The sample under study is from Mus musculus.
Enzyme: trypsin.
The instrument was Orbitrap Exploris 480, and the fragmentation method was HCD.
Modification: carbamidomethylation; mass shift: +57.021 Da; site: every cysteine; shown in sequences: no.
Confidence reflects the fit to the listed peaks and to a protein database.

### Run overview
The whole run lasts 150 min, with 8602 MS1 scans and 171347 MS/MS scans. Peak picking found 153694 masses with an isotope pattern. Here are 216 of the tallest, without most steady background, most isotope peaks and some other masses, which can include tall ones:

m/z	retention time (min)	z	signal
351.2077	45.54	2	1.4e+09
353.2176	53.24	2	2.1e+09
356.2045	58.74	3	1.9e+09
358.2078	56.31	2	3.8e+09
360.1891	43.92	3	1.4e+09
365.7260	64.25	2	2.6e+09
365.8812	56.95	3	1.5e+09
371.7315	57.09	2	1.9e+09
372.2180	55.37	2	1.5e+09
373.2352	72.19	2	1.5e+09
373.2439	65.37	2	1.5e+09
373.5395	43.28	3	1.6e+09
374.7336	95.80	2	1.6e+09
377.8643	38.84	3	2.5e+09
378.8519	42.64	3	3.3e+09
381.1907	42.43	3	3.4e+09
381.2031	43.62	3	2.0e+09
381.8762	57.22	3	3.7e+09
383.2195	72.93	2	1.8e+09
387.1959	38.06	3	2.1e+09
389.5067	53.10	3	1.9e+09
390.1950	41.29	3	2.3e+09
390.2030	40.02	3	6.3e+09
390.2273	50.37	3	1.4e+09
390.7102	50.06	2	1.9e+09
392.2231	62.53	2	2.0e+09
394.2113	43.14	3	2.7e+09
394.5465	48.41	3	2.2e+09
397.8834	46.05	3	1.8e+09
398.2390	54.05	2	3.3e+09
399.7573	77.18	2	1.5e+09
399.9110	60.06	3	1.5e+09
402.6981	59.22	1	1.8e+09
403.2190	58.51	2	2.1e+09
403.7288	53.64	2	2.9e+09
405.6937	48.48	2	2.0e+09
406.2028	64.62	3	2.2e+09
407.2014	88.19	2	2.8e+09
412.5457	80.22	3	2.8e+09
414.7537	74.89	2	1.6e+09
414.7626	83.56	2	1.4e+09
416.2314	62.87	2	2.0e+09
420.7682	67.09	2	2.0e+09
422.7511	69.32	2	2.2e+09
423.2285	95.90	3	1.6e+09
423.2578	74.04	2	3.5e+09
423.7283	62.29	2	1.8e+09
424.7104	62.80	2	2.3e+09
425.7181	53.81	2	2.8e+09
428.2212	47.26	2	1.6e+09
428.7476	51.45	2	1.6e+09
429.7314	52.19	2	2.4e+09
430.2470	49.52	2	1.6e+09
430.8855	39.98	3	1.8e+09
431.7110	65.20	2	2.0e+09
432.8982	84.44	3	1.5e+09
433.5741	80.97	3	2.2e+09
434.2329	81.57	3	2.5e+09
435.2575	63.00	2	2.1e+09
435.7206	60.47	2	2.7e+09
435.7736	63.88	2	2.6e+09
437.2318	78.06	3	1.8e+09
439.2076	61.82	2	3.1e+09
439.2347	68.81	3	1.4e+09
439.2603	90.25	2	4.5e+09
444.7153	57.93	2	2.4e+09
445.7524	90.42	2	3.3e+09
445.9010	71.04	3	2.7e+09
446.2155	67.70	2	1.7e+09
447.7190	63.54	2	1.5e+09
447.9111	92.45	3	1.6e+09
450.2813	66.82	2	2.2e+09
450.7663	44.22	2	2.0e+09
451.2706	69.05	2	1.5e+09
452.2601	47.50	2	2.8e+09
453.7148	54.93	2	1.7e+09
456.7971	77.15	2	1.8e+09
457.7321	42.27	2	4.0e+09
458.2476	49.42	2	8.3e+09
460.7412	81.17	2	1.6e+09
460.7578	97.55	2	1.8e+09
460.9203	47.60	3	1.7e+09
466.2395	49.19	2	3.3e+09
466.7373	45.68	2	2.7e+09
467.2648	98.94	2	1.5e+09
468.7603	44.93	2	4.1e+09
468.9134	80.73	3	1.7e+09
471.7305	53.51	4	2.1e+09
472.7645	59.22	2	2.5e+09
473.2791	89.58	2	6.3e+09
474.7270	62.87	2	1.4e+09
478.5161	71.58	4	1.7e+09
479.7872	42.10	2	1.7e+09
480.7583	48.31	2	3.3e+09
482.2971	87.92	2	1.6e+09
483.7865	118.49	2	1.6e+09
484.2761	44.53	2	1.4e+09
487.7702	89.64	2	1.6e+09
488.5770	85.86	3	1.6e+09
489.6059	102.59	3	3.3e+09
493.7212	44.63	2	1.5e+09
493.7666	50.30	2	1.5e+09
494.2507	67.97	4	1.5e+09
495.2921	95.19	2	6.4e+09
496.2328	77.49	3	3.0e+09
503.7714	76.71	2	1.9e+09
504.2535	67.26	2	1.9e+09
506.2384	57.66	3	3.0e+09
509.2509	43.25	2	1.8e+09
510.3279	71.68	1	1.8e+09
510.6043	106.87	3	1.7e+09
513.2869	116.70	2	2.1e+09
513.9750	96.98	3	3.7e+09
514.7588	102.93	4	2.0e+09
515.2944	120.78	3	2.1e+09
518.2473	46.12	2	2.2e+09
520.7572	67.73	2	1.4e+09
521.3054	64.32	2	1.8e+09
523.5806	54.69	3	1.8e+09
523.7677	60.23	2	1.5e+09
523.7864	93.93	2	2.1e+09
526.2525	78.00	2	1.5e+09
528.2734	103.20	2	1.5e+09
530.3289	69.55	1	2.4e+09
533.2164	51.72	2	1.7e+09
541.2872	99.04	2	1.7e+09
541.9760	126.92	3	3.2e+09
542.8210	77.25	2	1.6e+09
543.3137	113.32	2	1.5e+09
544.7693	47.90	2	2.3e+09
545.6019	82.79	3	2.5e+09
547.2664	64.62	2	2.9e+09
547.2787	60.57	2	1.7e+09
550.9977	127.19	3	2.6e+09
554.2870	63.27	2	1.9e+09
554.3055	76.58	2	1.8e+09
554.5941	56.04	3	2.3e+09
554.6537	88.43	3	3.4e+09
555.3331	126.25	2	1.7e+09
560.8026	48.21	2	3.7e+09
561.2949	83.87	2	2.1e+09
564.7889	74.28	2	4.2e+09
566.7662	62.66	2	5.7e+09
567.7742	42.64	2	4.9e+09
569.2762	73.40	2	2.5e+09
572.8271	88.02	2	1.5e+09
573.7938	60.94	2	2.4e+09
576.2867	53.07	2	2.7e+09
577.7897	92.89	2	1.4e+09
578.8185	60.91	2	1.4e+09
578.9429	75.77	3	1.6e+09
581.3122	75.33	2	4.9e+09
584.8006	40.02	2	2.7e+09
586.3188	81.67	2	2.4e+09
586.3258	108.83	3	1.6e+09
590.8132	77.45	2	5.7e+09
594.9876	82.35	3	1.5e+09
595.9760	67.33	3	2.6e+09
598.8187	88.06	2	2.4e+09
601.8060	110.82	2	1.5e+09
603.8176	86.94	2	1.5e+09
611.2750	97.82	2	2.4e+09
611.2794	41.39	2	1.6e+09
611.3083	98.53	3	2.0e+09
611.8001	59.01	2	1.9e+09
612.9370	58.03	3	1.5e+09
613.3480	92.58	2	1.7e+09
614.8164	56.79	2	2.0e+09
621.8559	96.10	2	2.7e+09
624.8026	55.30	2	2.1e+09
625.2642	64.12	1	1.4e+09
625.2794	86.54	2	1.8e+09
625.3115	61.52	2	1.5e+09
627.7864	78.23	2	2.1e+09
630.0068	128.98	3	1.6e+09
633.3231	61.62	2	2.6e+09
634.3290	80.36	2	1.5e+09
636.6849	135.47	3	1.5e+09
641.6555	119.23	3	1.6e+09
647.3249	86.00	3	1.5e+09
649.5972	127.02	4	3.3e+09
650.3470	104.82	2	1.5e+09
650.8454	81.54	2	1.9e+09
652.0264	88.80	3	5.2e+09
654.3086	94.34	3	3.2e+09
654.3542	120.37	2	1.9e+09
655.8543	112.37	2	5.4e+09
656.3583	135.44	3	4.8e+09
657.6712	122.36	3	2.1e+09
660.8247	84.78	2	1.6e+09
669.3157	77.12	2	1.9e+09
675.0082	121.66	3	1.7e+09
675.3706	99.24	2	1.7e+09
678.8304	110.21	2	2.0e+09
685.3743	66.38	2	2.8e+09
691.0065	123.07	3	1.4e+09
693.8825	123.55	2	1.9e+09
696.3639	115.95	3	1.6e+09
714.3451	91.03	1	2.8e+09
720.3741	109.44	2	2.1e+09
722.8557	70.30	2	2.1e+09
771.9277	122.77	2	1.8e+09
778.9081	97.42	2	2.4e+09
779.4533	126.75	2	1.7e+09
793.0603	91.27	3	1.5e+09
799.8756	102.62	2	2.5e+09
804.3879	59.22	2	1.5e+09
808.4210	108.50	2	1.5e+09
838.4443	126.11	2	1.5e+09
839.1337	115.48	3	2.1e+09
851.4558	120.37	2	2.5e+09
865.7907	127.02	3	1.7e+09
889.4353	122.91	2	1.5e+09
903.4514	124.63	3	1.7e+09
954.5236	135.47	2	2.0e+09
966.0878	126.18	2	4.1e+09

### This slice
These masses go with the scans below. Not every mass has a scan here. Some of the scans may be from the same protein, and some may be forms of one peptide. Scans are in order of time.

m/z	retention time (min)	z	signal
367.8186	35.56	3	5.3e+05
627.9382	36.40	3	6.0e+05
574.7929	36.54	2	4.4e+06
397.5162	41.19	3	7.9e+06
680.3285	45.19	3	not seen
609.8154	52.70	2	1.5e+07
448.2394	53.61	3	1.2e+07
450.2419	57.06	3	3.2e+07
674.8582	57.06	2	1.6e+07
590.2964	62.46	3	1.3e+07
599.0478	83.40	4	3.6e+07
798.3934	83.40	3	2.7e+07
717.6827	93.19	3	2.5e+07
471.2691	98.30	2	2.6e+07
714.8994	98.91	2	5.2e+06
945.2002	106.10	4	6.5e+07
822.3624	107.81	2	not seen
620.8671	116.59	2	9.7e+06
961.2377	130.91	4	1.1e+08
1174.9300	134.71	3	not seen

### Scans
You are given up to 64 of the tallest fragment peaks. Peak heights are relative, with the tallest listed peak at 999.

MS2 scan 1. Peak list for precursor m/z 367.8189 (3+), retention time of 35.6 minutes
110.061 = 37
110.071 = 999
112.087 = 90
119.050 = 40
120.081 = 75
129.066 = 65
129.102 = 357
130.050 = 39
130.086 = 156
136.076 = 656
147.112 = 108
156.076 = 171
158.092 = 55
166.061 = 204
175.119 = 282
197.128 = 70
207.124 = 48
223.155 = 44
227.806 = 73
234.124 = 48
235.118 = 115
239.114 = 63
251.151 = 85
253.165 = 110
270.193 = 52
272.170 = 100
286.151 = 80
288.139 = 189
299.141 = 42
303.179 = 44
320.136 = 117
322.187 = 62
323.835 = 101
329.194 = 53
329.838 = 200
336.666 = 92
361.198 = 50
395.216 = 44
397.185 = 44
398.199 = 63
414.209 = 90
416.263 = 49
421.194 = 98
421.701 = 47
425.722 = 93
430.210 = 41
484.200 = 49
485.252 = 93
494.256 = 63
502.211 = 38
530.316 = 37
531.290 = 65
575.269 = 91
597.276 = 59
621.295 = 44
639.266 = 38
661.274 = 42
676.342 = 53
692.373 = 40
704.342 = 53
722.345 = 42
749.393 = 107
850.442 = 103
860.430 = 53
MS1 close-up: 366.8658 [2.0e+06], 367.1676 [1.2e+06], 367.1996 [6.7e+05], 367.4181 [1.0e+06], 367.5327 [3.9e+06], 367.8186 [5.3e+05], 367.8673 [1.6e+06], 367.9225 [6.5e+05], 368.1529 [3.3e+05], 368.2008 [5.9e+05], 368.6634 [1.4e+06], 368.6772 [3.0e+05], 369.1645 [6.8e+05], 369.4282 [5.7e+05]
Marked peaks: no ion series assigned
Peptide: no peptide assigned

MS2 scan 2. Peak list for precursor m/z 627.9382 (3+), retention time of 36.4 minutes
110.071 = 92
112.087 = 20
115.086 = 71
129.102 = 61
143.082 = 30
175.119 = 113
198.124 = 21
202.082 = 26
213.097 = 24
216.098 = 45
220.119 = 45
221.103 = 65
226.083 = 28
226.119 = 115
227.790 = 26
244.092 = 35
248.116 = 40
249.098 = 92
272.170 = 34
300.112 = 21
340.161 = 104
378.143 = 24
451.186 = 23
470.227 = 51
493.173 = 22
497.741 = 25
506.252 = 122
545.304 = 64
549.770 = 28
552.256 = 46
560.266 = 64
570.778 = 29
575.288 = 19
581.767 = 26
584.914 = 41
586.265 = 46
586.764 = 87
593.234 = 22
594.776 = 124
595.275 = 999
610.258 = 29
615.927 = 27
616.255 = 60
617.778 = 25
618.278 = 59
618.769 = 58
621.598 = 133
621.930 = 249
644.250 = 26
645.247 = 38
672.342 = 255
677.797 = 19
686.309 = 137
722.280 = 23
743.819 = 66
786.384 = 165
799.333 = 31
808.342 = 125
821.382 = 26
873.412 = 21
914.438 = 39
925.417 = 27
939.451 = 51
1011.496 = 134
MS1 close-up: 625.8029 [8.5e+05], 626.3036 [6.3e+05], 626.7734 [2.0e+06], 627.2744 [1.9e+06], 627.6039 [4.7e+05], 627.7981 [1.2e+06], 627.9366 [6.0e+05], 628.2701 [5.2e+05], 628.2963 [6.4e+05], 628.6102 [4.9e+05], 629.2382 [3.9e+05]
Marked peaks:
mz,ion
175.119,y1 +R
593.234,y4 +ECE
722.280,y5 +E
560.266,y8^2 +RLQ
617.778,y9^2 +D
686.309,y10^2 +H
743.819,y11^2 +D
808.342,y12^2 +E
584.914,y13^3 +H
677.797,y10-NH3^2
799.333,y12-H2O^2
248.116,b2-H2O
249.098,b2-NH3
378.143,b3-NH3
493.173,b4-NH3
451.186,b7-NH3^2
621.598,precursor-H2O^3
621.930,precursor-NH3^3
110.071,immonium H
112.087,immonium R-NH3
618.278,y9^2 iso1
Peptide: QHEDHDRLQEECER via the M+1 peak - 99%
Source protein: Mitotic spindle assembly checkpoint protein MAD1 (Mad1l1, Q9WTX8)

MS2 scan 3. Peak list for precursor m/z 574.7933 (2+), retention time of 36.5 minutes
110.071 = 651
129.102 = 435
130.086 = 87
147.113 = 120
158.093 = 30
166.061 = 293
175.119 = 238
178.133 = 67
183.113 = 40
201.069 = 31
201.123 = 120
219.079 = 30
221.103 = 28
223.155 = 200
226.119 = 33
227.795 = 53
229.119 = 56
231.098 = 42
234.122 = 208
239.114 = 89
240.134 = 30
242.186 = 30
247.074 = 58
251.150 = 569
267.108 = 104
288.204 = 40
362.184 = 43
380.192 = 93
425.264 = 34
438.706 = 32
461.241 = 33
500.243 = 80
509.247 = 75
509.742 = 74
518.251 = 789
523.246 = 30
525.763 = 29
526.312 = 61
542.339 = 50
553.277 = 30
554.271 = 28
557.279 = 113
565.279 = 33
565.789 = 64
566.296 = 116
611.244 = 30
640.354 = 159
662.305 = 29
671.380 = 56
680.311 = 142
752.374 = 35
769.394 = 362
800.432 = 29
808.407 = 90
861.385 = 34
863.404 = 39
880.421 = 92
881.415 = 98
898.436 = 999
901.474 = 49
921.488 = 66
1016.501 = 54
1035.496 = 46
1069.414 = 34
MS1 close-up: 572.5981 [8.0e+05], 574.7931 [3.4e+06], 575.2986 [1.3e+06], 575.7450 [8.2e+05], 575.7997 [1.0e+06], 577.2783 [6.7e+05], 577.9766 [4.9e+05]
Marked peaks:
mz,ion
175.119,y1 +R
288.204,y2 +L
425.264,y3 +H
526.312,y4 +T
640.354,y5 +N
769.394,y6 +E
898.436,y7 +E
1035.496,y8 +H
518.251,y8^2
251.150,b2 +LH
380.192,b3 +E
861.385,b7
158.093,y1-NH3
752.374,y6-NH3
880.421,y7-H2O
881.415,y7-NH3
509.247,y8-H2O^2
509.742,y8-NH3^2
362.184,b3-H2O
223.155,a2
565.789,precursor-H2O^2
221.103,int(TH-H2O)
239.114,int(TH)
267.108,int(HE)
110.071,immonium H
Peptide: LHEENTHLR - 99%
Source protein: Mitotic spindle assembly checkpoint protein MAD1 (Mad1l1, Q9WTX8)

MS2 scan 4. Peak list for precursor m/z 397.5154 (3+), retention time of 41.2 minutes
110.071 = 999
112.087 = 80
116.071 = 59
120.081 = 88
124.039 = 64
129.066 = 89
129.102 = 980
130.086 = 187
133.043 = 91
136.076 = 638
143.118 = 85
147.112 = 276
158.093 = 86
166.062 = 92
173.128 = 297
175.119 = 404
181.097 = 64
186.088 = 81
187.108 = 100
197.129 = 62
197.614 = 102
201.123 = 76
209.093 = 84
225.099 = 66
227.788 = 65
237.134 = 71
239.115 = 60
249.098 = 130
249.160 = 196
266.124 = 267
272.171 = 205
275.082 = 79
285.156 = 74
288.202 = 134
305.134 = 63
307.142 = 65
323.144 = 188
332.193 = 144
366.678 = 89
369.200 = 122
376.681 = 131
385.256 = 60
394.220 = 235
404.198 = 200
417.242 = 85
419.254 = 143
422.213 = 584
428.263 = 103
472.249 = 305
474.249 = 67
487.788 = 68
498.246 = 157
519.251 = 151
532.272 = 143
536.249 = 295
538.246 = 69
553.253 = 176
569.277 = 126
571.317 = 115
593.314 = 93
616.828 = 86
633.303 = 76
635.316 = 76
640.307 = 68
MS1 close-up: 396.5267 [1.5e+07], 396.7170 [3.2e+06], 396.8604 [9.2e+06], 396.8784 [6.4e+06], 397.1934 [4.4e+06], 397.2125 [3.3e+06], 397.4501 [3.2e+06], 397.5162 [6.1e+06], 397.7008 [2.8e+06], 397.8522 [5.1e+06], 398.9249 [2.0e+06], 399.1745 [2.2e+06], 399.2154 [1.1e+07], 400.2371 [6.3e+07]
Marked peaks:
mz,ion
175.119,y1 +R
369.200,y3 +GH
498.246,y4 +E
569.277,y5 +A
640.307,y6 +A
158.093,y1-NH3
249.160,a2
110.071,immonium H
112.087,immonium R-NH3
133.043,immonium C(cam)
136.076,immonium Y
Peptide: YLCNAAEGHR - 98%
Source protein: Ankyrin repeat domain 50 (Ankrd50, F7BE84)

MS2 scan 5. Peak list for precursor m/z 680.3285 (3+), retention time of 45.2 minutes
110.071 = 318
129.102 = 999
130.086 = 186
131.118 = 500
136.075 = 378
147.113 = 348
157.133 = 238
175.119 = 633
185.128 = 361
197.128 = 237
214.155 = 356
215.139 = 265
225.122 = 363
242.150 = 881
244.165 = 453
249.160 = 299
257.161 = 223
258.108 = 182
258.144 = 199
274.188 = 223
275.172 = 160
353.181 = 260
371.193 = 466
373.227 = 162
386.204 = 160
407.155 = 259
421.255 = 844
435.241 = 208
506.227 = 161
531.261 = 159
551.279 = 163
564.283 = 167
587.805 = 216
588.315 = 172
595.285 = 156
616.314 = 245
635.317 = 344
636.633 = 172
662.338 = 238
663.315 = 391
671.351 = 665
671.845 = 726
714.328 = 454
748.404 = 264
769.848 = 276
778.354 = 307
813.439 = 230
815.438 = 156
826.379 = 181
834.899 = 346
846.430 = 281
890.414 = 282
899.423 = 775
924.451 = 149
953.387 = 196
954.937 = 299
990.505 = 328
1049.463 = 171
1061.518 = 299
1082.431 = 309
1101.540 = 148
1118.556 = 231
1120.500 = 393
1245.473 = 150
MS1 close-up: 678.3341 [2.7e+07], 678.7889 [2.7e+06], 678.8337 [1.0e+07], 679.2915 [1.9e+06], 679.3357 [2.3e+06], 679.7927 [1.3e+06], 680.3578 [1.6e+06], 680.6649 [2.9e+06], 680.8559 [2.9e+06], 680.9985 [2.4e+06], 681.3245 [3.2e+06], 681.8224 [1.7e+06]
Marked peaks:
mz,ion
147.113,y1 +K
275.172,y2 +Q
714.328,y12^2
778.354,y13^2 +Q
834.899,y14^2 +L
899.423,y15^2 +E
242.150,b2 +IQ
371.193,b3 +E
129.102,y1-H2O
130.086,y1-NH3
257.161,y2-H2O
258.144,y2-NH3
386.204,y3-H2O
769.848,y13-NH3^2
826.379,y14-NH3^2
890.414,y15-H2O^2
954.937,y16-NH3^2
225.122,b2-NH3
353.181,b3-H2O
214.155,a2
110.071,immonium H
Peptide: IQELQASQDERAEHEQK - 90%
Source protein: Mitotic spindle assembly checkpoint protein MAD1 (Mad1l1, Q9WTX8)

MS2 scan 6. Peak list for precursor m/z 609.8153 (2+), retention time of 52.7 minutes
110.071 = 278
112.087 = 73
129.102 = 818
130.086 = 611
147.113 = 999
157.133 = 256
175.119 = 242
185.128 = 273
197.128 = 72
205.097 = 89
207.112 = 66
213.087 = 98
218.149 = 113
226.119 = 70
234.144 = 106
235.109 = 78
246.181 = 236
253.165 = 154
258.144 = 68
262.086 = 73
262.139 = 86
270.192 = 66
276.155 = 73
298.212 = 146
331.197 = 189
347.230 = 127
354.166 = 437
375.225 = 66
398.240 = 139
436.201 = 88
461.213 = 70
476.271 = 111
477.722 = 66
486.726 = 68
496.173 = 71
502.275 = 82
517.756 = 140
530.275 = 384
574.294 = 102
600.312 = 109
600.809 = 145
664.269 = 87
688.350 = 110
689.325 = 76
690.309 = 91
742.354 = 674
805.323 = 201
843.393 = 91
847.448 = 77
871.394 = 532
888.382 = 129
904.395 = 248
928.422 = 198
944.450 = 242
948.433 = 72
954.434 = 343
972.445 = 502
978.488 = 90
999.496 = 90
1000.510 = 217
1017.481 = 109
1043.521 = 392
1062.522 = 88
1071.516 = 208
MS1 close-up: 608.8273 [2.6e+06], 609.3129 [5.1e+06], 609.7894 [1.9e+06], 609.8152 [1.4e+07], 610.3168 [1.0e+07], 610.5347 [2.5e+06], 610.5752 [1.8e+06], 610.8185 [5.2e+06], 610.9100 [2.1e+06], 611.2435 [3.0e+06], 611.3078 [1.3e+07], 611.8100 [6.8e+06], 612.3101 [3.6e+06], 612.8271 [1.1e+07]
Marked peaks:
mz,ion
175.119,y1 +R
354.166,y5^2
461.213,y7^2 +VD
517.756,y8^2 +I
574.294,y9^2 +L
185.128,b2 +AL
298.212,b3 +I
805.323,y6-NH3
904.395,y7-NH3
1017.481,y8-NH3
157.133,a2
600.809,precursor-H2O^2
112.087,immonium R-NH3
Peptide: ALIVDESCRR - 90%
Source protein: Phostensin (Ppp1r18, Q8BQ30)
Probable co-eluting peptide: IRMEPDETVK, 2+, precursor 609.31. Ions: y1 147.113, y2 246.181, b2 270.192, y3 347.230, y4 476.271, b4 530.275, y6 688.350, b6 742.354, b7 871.394, y8 948.433, b8 972.445, b9 1071.516

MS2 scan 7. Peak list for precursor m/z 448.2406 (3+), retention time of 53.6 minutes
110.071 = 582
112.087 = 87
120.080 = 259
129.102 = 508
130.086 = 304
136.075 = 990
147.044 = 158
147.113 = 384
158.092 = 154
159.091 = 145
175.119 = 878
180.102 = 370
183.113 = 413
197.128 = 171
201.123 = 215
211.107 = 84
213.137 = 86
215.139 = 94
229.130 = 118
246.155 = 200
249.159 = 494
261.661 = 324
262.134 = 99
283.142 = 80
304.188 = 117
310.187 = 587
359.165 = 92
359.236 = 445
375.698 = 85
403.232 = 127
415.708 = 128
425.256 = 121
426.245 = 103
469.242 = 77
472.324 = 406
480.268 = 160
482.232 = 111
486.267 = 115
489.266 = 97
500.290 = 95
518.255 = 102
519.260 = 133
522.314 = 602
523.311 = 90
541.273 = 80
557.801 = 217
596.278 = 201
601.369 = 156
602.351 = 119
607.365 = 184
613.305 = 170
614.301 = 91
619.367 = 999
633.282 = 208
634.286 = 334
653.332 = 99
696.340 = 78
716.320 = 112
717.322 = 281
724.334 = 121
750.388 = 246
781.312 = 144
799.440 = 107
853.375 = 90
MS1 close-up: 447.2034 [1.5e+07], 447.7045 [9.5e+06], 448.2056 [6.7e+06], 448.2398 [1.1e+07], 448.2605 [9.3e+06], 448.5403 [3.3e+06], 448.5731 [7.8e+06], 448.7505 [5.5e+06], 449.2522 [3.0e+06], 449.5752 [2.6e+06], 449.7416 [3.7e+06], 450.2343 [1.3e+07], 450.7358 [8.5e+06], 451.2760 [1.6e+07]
Marked peaks:
mz,ion
175.119,y1 +R
246.155,y2 +A
359.236,y3 +L
472.324,y4 +L
601.369,y5 +E
500.290,y8^2 +RNQ
557.801,y9^2 +D
614.301,b5
158.092,y1-NH3
229.130,y2-NH3
211.107,b2-H2O
482.232,b4-H2O
596.278,b5-H2O
724.334,b6-H2O
853.375,b7-H2O
201.123,a2
112.087,immonium R-NH3
Peptide: EVDRNQELLAR - 99%
Source protein: Mitotic spindle assembly checkpoint protein MAD1 (Mad1l1, Q9WTX8)

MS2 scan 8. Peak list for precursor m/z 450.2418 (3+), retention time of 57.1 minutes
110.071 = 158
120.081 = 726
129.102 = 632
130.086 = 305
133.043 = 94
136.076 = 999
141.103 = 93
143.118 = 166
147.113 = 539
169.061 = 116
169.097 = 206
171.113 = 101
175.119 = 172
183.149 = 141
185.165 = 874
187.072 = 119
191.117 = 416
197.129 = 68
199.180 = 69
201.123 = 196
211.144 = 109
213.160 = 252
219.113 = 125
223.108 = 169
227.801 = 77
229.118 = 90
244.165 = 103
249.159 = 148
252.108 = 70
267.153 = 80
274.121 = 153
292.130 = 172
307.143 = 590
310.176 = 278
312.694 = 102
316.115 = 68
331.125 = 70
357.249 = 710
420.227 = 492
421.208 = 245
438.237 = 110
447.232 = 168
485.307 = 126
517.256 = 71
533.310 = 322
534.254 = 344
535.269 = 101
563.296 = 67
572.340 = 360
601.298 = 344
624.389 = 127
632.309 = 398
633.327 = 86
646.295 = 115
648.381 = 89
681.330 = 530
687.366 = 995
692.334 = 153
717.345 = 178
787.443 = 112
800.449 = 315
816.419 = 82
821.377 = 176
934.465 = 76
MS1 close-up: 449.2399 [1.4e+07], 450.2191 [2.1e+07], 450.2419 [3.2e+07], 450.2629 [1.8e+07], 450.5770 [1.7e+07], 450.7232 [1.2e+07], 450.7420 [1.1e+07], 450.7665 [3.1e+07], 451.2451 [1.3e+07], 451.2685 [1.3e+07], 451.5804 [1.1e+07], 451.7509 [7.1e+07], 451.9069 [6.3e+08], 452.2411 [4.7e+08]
Marked peaks:
mz,ion
147.113,y1 +K
307.143,y2 +C
420.227,y3 +L
533.310,y4 +I
517.256,b5
646.295,b6 +E
717.345,b7 +A
816.419,b8 +V
129.102,y1-H2O
130.086,y1-NH3
211.144,b2-NH3
133.043,immonium C(cam)
Peptide: VKSSDEAVILCK - 99%
Source protein: 26S proteasome non-ATPase regulatory subunit 13 (Psmd13, Q9WVJ2)
Probable co-eluting peptide: VLDSGAPIK, 2+, precursor 450.26. Ions: b2 213.160, y3 357.249, y5 485.307, y6 572.340, y7 687.366, y8 800.449

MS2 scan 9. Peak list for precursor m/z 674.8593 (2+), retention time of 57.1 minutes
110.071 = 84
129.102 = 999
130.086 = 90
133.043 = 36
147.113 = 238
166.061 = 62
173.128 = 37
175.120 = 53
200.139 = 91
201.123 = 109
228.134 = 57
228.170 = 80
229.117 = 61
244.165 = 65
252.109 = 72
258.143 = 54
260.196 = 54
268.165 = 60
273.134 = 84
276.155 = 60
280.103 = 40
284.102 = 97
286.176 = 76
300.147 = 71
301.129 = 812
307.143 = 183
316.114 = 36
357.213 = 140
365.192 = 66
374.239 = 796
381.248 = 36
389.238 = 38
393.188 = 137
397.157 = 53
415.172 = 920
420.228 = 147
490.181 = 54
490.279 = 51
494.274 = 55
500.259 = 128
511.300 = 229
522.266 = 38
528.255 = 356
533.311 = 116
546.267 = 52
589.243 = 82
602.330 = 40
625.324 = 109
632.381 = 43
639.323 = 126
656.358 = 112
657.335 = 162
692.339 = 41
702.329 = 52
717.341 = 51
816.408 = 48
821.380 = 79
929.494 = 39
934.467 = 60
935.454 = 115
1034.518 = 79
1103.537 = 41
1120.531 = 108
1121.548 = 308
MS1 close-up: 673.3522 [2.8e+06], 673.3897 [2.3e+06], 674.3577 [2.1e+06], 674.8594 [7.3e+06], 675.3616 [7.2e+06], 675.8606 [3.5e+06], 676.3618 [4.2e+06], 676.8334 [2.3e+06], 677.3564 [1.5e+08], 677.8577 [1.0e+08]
Same neutral mass as scan 8, at another charge and at about the same time. Shared peaks include scan 8's b7, b8, y1, y2, y3 and y4.
Marked peaks:
mz,ion
147.113,y1 +K
307.143,y2 +C
420.228,y3 +L
533.311,y4 +I
632.381,y5 +V
1034.518,y9
1121.548,y10 +S
625.324,y11^2 +K
228.170,b2 +VK
717.341,b7
816.408,b8 +V
929.494,b9 +I
129.102,y1-H2O
130.086,y1-NH3
1103.537,y10-H2O
133.043,immonium C(cam)
Peptide: VKSSDEAVILCK - 99%
Source protein: 26S proteasome non-ATPase regulatory subunit 13 (Psmd13, Q9WVJ2)

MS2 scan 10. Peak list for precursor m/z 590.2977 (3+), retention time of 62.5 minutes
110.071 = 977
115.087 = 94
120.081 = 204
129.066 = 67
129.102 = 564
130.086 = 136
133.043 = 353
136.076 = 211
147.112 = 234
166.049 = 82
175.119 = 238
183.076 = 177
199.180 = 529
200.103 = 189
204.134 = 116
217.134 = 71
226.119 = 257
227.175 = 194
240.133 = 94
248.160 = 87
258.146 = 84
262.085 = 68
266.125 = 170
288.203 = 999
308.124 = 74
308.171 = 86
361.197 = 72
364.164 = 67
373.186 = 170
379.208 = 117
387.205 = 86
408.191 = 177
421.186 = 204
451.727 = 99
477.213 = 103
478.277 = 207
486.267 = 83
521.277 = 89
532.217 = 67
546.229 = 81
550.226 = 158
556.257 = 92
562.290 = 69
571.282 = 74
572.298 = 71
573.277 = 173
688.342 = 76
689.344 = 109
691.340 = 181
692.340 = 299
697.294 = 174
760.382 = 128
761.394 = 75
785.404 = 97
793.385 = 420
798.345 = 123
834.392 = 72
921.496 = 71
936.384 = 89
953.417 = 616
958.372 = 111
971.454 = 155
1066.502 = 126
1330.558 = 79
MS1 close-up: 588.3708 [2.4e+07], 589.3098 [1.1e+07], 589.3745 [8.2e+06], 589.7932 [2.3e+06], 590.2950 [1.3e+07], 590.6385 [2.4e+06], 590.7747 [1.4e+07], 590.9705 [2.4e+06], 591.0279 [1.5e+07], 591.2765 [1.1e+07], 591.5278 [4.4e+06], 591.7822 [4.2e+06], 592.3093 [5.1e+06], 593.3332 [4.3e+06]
Marked peaks:
mz,ion
147.112,y1 +K
834.392,y7
971.454,y8 +H
785.404,y13^2
200.103,b2 +AQ
129.102,y1-H2O
130.086,y1-NH3
258.146,y2-NH3
183.076,b2-NH3
408.191,b4-NH3
373.186,int(PQF)
486.267,int(PQFL)
110.071,immonium H
120.081,immonium F
Peptide: AQPQFLIHQQSSEQK - 90%
Source protein: Ankyrin repeat domain 50 (Ankrd50, F7BE84)
Probable co-eluting peptide: HQLVHTGEKPFQCTFEGCGK, 4+, precursor 590.78. Ions: y2 204.134, b2 266.125, y3 364.164, b3 379.208, y4 421.186, b4 478.277, y5 550.226, y6 697.294, y7 798.345, y8 958.372, y11 1330.558

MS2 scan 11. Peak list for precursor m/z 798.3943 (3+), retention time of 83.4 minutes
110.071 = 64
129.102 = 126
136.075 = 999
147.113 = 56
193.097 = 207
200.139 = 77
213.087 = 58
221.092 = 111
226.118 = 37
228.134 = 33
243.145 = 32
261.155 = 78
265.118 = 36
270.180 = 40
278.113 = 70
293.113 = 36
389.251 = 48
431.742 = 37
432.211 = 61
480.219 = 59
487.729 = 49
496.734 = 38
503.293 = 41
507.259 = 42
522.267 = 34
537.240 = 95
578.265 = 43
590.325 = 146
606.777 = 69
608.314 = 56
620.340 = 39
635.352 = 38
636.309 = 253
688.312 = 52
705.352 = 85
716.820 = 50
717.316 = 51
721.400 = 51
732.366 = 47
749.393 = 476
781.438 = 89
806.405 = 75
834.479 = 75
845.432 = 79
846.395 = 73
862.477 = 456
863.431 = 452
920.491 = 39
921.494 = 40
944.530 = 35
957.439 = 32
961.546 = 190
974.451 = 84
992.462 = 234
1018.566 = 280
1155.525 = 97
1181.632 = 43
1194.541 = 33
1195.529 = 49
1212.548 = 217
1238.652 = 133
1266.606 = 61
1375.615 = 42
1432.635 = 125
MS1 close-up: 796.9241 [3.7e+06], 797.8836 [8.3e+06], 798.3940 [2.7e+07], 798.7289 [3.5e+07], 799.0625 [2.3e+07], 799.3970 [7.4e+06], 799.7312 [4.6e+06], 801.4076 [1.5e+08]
Marked peaks:
mz,ion
147.113,y1 +K
261.155,y2 +N
389.251,y3 +K
503.293,y4 +N
590.325,y5 +S
705.352,y6 +D
806.405,y7 +T
432.211,y8^2 +G
992.462,y9 +E
496.734,y9^2
1155.525,y10 +Y
578.265,y10^2
1212.548,y11 +G
606.777,y11^2
1375.615,y12 +Y
688.312,y12^2
1432.635,y13 +G
716.820,y13^2
228.134,b2 +NL
480.219,b4 +DH
537.240,b5 +G
636.309,b6 +V
749.393,b7 +L
862.477,b8 +L
431.742,b8^2
961.546,b9 +V
1018.566,b10 +G
1181.632,b11 +Y
1238.652,b12 +G
129.102,y1-H2O
243.145,y2-H2O
846.395,y8-NH3
974.451,y9-H2O
487.729,y9-H2O^2
1194.541,y11-H2O
1195.529,y11-NH3
732.366,b7-NH3
200.139,a2
608.314,a6
721.400,a7
834.479,a8
193.097,int(GY-CO)
221.092,int(GY)
265.118,int(YE-CO)
270.180,int(GVL)
278.113,int(GYG)
293.113,int(YE)
110.071,immonium H
136.075,immonium Y
717.316,y13^2 iso1
Peptide: NLDHGVLLVGYGYEGTDSNKNK - 99%
Source protein: Procathepsin L (Ctsl, P06797)

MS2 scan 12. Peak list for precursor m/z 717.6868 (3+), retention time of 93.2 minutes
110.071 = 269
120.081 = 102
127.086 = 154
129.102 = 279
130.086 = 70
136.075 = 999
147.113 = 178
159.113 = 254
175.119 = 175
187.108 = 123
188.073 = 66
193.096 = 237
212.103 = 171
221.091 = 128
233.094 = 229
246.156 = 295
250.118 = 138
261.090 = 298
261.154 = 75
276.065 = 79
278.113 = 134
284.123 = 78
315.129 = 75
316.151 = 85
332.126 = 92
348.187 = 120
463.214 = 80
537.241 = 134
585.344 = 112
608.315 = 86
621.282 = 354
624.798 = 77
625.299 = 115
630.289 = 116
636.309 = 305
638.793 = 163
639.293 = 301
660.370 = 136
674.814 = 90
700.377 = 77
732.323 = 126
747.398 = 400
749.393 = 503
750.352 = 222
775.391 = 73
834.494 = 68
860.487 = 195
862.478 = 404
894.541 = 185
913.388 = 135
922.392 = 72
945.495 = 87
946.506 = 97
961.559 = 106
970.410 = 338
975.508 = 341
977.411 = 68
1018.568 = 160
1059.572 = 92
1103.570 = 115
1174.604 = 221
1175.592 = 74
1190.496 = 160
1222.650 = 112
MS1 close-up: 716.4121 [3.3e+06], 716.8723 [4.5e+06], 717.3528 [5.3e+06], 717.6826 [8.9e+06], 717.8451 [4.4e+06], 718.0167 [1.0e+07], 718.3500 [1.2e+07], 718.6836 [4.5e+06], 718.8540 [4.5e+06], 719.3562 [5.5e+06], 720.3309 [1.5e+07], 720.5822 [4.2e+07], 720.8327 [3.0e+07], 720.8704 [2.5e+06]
Relative to scan 11, this peptide measures about 242.12 Da lighter. The peaks in common include scan 11's b5, b6, b7, b8, b10, y1 and y2. Shifted by that mass: scan 11's y10 to 913.388 (y8 here), y11 to 970.410 (y9 here), y13 to 1190.496 (y11 here).
Marked peaks:
mz,ion
147.113,y1 +K
261.154,y2 +N
348.187,y3 +S
463.214,y4 +D
621.282,y6 +GT
913.388,y8 +YE
970.410,y9 +G
1190.496,y11 +GY
537.241,b5
636.309,b6 +V
749.393,b7 +L
862.478,b8 +L
1018.568,b10 +VG
129.102,y1-H2O
130.086,y1-NH3
608.315,a6
278.113,int(GYG)
110.071,immonium H
136.075,immonium Y
Peptide: NLDHGVLLVGYGYEGTDSNK - 90%
Source protein: Procathepsin L (Ctsl, P06797)
Probable co-eluting peptide: MEAQDLSSVIDAR, 2+, precursor 717.85. Ions: y1 175.119, y2 246.156, b2 261.090, b3 332.126, y6 660.370, y7 747.398, y8 860.487, y9 975.508, y10 1103.570, y11 1174.604

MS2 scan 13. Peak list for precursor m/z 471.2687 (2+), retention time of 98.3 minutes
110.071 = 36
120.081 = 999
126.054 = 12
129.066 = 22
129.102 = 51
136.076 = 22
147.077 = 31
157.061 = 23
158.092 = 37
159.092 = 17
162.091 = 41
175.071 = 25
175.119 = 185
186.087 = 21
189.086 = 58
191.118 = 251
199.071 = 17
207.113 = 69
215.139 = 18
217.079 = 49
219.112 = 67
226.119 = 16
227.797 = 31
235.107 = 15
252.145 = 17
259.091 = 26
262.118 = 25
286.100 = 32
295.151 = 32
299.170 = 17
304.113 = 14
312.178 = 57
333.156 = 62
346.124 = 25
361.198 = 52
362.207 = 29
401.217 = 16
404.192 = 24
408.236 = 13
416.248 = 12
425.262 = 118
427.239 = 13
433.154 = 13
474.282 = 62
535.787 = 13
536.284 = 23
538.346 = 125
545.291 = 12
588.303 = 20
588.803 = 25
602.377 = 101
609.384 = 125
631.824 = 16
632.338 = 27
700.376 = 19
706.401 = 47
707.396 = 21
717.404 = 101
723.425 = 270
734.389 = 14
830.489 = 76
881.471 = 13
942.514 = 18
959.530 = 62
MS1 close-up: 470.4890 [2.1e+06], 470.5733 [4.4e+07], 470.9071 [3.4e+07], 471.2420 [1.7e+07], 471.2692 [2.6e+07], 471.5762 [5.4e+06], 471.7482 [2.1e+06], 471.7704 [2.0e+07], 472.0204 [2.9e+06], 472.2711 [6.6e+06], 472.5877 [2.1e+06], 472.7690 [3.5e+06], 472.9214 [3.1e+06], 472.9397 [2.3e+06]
Marked peaks:
mz,ion
175.119,y1 +R
425.262,y3 +HL
538.346,y4 +L
404.192,b3 +QQF
158.092,y1-NH3
408.236,y3-NH3
110.071,immonium H
120.081,immonium F
Peptide: QQFLHLR - 60%; alternatively QQFLLHR - 10%
The peaks leave doubt about the order of one residue pair.
Source protein: Unconventional myosin-IXa (Myo9a, Q8C170), if the peptide is right
Probable co-eluting peptide: FSSEELDKLWR, 3+, precursor 470.57. Ions: b2 235.107, y2 361.198, y3 474.282, y4 602.377, y5 717.404, y6 830.489, y7 959.530

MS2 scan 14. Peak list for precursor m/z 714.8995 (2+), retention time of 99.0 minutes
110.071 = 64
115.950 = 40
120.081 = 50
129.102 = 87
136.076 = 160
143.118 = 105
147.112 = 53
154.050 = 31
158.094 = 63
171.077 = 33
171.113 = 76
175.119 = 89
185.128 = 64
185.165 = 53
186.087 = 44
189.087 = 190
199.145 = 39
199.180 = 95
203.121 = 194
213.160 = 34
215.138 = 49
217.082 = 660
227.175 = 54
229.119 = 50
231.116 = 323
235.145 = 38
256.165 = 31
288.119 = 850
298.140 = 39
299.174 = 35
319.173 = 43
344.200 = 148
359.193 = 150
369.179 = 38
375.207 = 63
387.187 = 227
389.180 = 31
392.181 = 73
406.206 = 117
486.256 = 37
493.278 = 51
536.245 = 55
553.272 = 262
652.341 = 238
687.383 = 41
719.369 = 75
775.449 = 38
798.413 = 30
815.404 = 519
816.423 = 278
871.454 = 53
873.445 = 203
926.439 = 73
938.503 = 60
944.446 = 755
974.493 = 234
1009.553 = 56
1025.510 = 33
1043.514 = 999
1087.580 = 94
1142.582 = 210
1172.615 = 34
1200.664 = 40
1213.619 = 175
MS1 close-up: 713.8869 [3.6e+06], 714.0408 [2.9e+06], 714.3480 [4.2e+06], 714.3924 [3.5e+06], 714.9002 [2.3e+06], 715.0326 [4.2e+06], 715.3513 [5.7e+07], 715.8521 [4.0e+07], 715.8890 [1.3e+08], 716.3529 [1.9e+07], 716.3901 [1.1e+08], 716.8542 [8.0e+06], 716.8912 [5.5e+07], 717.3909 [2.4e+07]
Marked peaks: no ion series assigned
Peptide: unknown
Seems to contain ions of: SEAVVEYVFSGSR, 2+, precursor 715.35. Ions: y1 175.119, b2 217.082, b3 288.119, y3 319.173, b4 387.187, y4 406.206, b5 486.256, y5 553.272, y6 652.341, y7 815.404, y8 944.446, y9 1043.514, y10 1142.582, y11 1213.619

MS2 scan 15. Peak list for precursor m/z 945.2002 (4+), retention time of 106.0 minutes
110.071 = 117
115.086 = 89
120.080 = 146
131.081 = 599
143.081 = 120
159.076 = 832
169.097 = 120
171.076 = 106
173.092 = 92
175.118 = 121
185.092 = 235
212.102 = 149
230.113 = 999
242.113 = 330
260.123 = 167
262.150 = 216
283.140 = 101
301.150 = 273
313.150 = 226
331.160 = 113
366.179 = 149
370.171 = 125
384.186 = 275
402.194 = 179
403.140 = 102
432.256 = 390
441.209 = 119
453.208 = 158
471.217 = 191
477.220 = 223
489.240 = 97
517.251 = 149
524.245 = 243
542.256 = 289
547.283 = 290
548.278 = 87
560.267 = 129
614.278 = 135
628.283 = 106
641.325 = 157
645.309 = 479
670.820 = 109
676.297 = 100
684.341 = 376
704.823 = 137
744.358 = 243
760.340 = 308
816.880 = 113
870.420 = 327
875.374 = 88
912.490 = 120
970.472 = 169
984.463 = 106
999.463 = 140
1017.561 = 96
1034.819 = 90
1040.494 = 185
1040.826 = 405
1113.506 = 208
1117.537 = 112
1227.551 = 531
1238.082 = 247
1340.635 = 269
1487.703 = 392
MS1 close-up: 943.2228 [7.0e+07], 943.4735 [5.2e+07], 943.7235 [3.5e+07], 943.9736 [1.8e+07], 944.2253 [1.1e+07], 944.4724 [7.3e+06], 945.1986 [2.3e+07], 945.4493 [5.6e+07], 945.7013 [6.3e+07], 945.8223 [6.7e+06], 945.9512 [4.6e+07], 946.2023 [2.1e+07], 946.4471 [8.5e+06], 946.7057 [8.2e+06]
Marked peaks:
mz,ion
175.118,y1 +R
262.150,y2 +S
432.256,y4 +AV
547.283,y5 +D
684.341,y6 +H
870.420,y7 +W
999.463,y8 +E
1113.506,y9 +N
1227.551,y10 +N
614.278,y10^2
1340.635,y11 +I
670.820,y11^2
1487.703,y12 +F
744.358,y12^2
1238.082,y20^2
984.463,y24^3
1040.494,y26^3 +PA
159.076,b2 +SA
230.113,b3 +A
301.150,b4 +A
402.194,b5 +T
560.267,b7 +SA
212.102,b3-H2O
283.140,b4-H2O
384.186,b5-H2O
471.217,b6-H2O
542.256,b7-H2O
641.325,b8-H2O
131.081,a2
115.086,int(AA-CO)
143.081,int(AA)
169.097,int(PA)
173.092,int(AT)
242.113,int(ATS-H2O)
260.123,int(ATS)
331.160,int(AATS)
403.140,int(CNQ)
477.220,int(PNHQ)
517.251,int(PAPNH)
645.309,int(PAPNHQ)
110.071,immonium H
120.080,immonium F
1040.826,y26^3 iso1
Peptide: SAAATSAVPAPNHQPEVFCNQIFINNEWHDAVSR - 99%
Source protein: Aldehyde dehydrogenase, mitochondrial (Aldh2, P47738)

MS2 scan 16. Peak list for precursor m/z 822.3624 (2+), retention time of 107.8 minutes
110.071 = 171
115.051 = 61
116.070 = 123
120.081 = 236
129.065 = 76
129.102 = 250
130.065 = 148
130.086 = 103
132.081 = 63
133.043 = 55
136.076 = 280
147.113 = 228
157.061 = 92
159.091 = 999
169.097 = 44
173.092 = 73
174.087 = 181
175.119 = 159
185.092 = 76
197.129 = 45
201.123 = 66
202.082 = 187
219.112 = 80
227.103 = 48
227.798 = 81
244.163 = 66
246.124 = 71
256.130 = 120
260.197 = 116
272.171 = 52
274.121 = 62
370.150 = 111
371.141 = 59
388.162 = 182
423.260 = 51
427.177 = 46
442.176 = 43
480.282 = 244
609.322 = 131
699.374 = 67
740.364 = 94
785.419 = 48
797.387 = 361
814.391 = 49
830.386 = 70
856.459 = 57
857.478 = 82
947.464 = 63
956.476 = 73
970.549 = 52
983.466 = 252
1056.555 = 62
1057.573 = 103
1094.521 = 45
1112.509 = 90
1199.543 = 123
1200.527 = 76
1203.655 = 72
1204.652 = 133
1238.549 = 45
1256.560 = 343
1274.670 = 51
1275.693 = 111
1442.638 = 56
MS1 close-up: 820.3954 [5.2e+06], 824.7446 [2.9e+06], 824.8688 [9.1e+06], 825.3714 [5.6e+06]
Marked peaks:
mz,ion
147.113,y1 +K
260.197,y2 +I
423.260,y3 +Y
480.282,y4 +G
609.322,y5 +E
740.364,y6 +M
797.387,y7 +G
983.466,y8 +W
1112.509,y9 +E
1199.543,y10 +S
1256.560,y11 +G
1442.638,y12 +W
202.082,b2 +NS
388.162,b3 +W
129.102,y1-H2O
130.086,y1-NH3
1238.549,y11-H2O
370.150,b3-H2O
174.087,a2
246.124,int(SW-CO)
274.121,int(SW)
136.076,immonium Y
159.091,immonium W
Peptide: NSWGSEWGMEGYIK - 99%
Source protein: Procathepsin L (Ctsl, P06797)

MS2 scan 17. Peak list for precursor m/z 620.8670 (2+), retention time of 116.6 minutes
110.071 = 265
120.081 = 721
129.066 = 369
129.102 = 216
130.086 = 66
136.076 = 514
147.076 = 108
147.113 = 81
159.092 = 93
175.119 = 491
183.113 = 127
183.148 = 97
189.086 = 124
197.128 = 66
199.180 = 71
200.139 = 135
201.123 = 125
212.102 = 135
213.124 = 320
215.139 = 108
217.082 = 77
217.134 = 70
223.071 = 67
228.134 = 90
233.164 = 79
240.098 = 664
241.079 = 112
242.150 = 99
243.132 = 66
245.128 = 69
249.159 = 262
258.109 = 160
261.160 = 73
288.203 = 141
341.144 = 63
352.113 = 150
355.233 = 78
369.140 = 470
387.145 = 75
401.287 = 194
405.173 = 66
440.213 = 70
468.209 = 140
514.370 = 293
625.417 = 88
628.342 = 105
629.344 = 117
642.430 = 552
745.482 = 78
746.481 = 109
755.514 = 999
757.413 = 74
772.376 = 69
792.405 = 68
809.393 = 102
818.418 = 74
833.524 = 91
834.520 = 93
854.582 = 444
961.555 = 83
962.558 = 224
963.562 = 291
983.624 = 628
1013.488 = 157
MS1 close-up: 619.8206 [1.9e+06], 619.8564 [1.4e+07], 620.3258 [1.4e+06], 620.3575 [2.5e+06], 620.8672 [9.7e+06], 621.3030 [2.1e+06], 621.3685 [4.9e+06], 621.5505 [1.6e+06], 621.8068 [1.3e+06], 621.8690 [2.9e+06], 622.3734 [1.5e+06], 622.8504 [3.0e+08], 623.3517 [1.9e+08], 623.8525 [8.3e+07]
Marked peaks:
mz,ion
175.119,y1 +R
288.203,y2 +I
401.287,y3 +L
514.370,y4 +L
642.430,y5 +Q
755.514,y6 +L
854.582,y7 +V
983.624,y8 +E
258.109,b2 +EQ
240.098,b2-H2O
241.079,b2-NH3
369.140,b3-H2O
468.209,b4-H2O
242.150,int(LQ)
355.233,int(LQL)
Peptide: EQEVLQLLIR - 99%
Source protein: Ankyrin repeat domain 50 (Ankrd50, F7BE84)

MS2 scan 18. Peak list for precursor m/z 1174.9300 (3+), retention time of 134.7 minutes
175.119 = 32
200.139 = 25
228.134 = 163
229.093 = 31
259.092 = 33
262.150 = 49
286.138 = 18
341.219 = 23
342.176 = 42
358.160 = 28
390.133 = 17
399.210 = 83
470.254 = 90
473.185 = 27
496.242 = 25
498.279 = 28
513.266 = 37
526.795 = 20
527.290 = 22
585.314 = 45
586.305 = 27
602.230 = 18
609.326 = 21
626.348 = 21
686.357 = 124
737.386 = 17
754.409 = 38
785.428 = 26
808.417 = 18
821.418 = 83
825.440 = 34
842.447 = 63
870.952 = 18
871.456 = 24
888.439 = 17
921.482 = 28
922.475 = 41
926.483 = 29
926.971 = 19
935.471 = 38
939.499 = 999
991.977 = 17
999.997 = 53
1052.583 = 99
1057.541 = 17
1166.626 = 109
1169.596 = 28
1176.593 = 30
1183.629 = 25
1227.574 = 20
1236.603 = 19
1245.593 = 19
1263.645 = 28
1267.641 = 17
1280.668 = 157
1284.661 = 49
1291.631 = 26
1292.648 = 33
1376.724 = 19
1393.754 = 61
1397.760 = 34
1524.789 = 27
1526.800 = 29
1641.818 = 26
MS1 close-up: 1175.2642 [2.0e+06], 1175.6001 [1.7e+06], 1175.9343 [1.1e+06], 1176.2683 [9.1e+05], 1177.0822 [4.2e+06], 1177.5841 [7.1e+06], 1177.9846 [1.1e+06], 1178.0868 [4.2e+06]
Marked peaks:
mz,ion
175.119,y1 +R
262.150,y2 +S
399.210,y3 +H
498.279,y4 +V
585.314,y5 +S
686.357,y6 +T
785.428,y7 +V
842.447,y8 +G
939.499,y9 +P
470.254,y9^2
1052.583,y10 +L
526.795,y10^2
1166.626,y11 +N
1280.668,y12 +N
1393.754,y13 +L
1524.789,y14 +M
228.134,b2 +LN
341.219,b3 +I
513.266,b5 +GD
626.348,b6 +L
754.409,b7 +Q
825.440,b8 +A
1183.629,b11 +TKE
1397.760,b13 +TI
1526.800,b14 +E
1641.818,b15 +D
821.418,b15^2
870.952,b16^2 +V
935.471,b17^2 +E
999.997,b18^2 +E
1292.648,b23^2
921.482,y9-H2O
922.475,y9-NH3
1263.645,y12-NH3
1376.724,y13-NH3
496.242,b5-NH3
609.326,b6-NH3
737.386,b7-NH3
808.417,b8-NH3
1267.641,b12-NH3
200.139,a2
229.093,int(NN)
259.092,int(EE)
286.138,int(IGD)
342.176,int(LNN)
358.160,int(IED)
390.133,int(EEM)
473.185,int(EDVE)
871.456,b16^2 iso1
Peptide: LNIGDLQATKETIEDVEEMLNNLPGVTSVHSR - 99%
Source protein: 26S proteasome non-ATPase regulatory subunit 13 (Psmd13, Q9WVJ2)

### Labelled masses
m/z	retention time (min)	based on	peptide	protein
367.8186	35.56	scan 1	not assigned	-
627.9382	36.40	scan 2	QHEDHDRLQEECER via the M+1 peak	Mad1l1
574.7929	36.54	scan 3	LHEENTHLR	Mad1l1
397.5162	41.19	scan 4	YLCNAAEGHR	Ankrd50
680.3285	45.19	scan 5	IQELQASQDERAEHEQK	Mad1l1
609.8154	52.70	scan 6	ALIVDESCRR	Ppp1r18
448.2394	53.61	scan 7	EVDRNQELLAR	Mad1l1
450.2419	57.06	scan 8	VKSSDEAVILCK	Psmd13
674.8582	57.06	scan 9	VKSSDEAVILCK	Psmd13
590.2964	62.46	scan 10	AQPQFLIHQQSSEQK	Ankrd50
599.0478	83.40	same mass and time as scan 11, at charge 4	NLDHGVLLVGYGYEGTDSNKNK	Ctsl
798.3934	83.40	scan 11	NLDHGVLLVGYGYEGTDSNKNK	Ctsl
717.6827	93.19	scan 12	NLDHGVLLVGYGYEGTDSNK	Ctsl
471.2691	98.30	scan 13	QQFLHLR (uncertain)	Myo9a, if the peptide is right
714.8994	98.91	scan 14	not assigned	-
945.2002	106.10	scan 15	SAAATSAVPAPNHQPEVFCNQIFINNEWHDAVSR	Aldh2
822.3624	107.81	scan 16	NSWGSEWGMEGYIK	Ctsl
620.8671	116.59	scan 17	EQEVLQLLIR	Ankrd50
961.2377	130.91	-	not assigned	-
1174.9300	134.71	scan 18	LNIGDLQATKETIEDVEEMLNNLPGVTSVHSR	Psmd13

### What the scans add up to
- Scans 2, 3, 5 and 7: 4 peptides of Mitotic spindle assembly checkpoint protein MAD1 (Mad1l1, Q9WTX8). These scans cover residues 99-109, 208-224, 262-270 and 557-570 of its 717 residues.
- Scans 4, 10 and 17: 3 peptides of Ankyrin repeat domain 50 (Ankrd50, F7BE84). These scans cover residues 388-397, 456-465 and 1303-1317 of its 1390 residues.
- Scans 8, 9 and 18: 2 peptides of 26S proteasome non-ATPase regulatory subunit 13 (Psmd13, Q9WVJ2). These scans cover residues 104-115 and 123-154 of its 376 residues.
- Scans 11, 12 and 16: 3 peptides of Procathepsin L (Ctsl, P06797). These scans cover residues 273-294 and 300-313 of its 334 residues.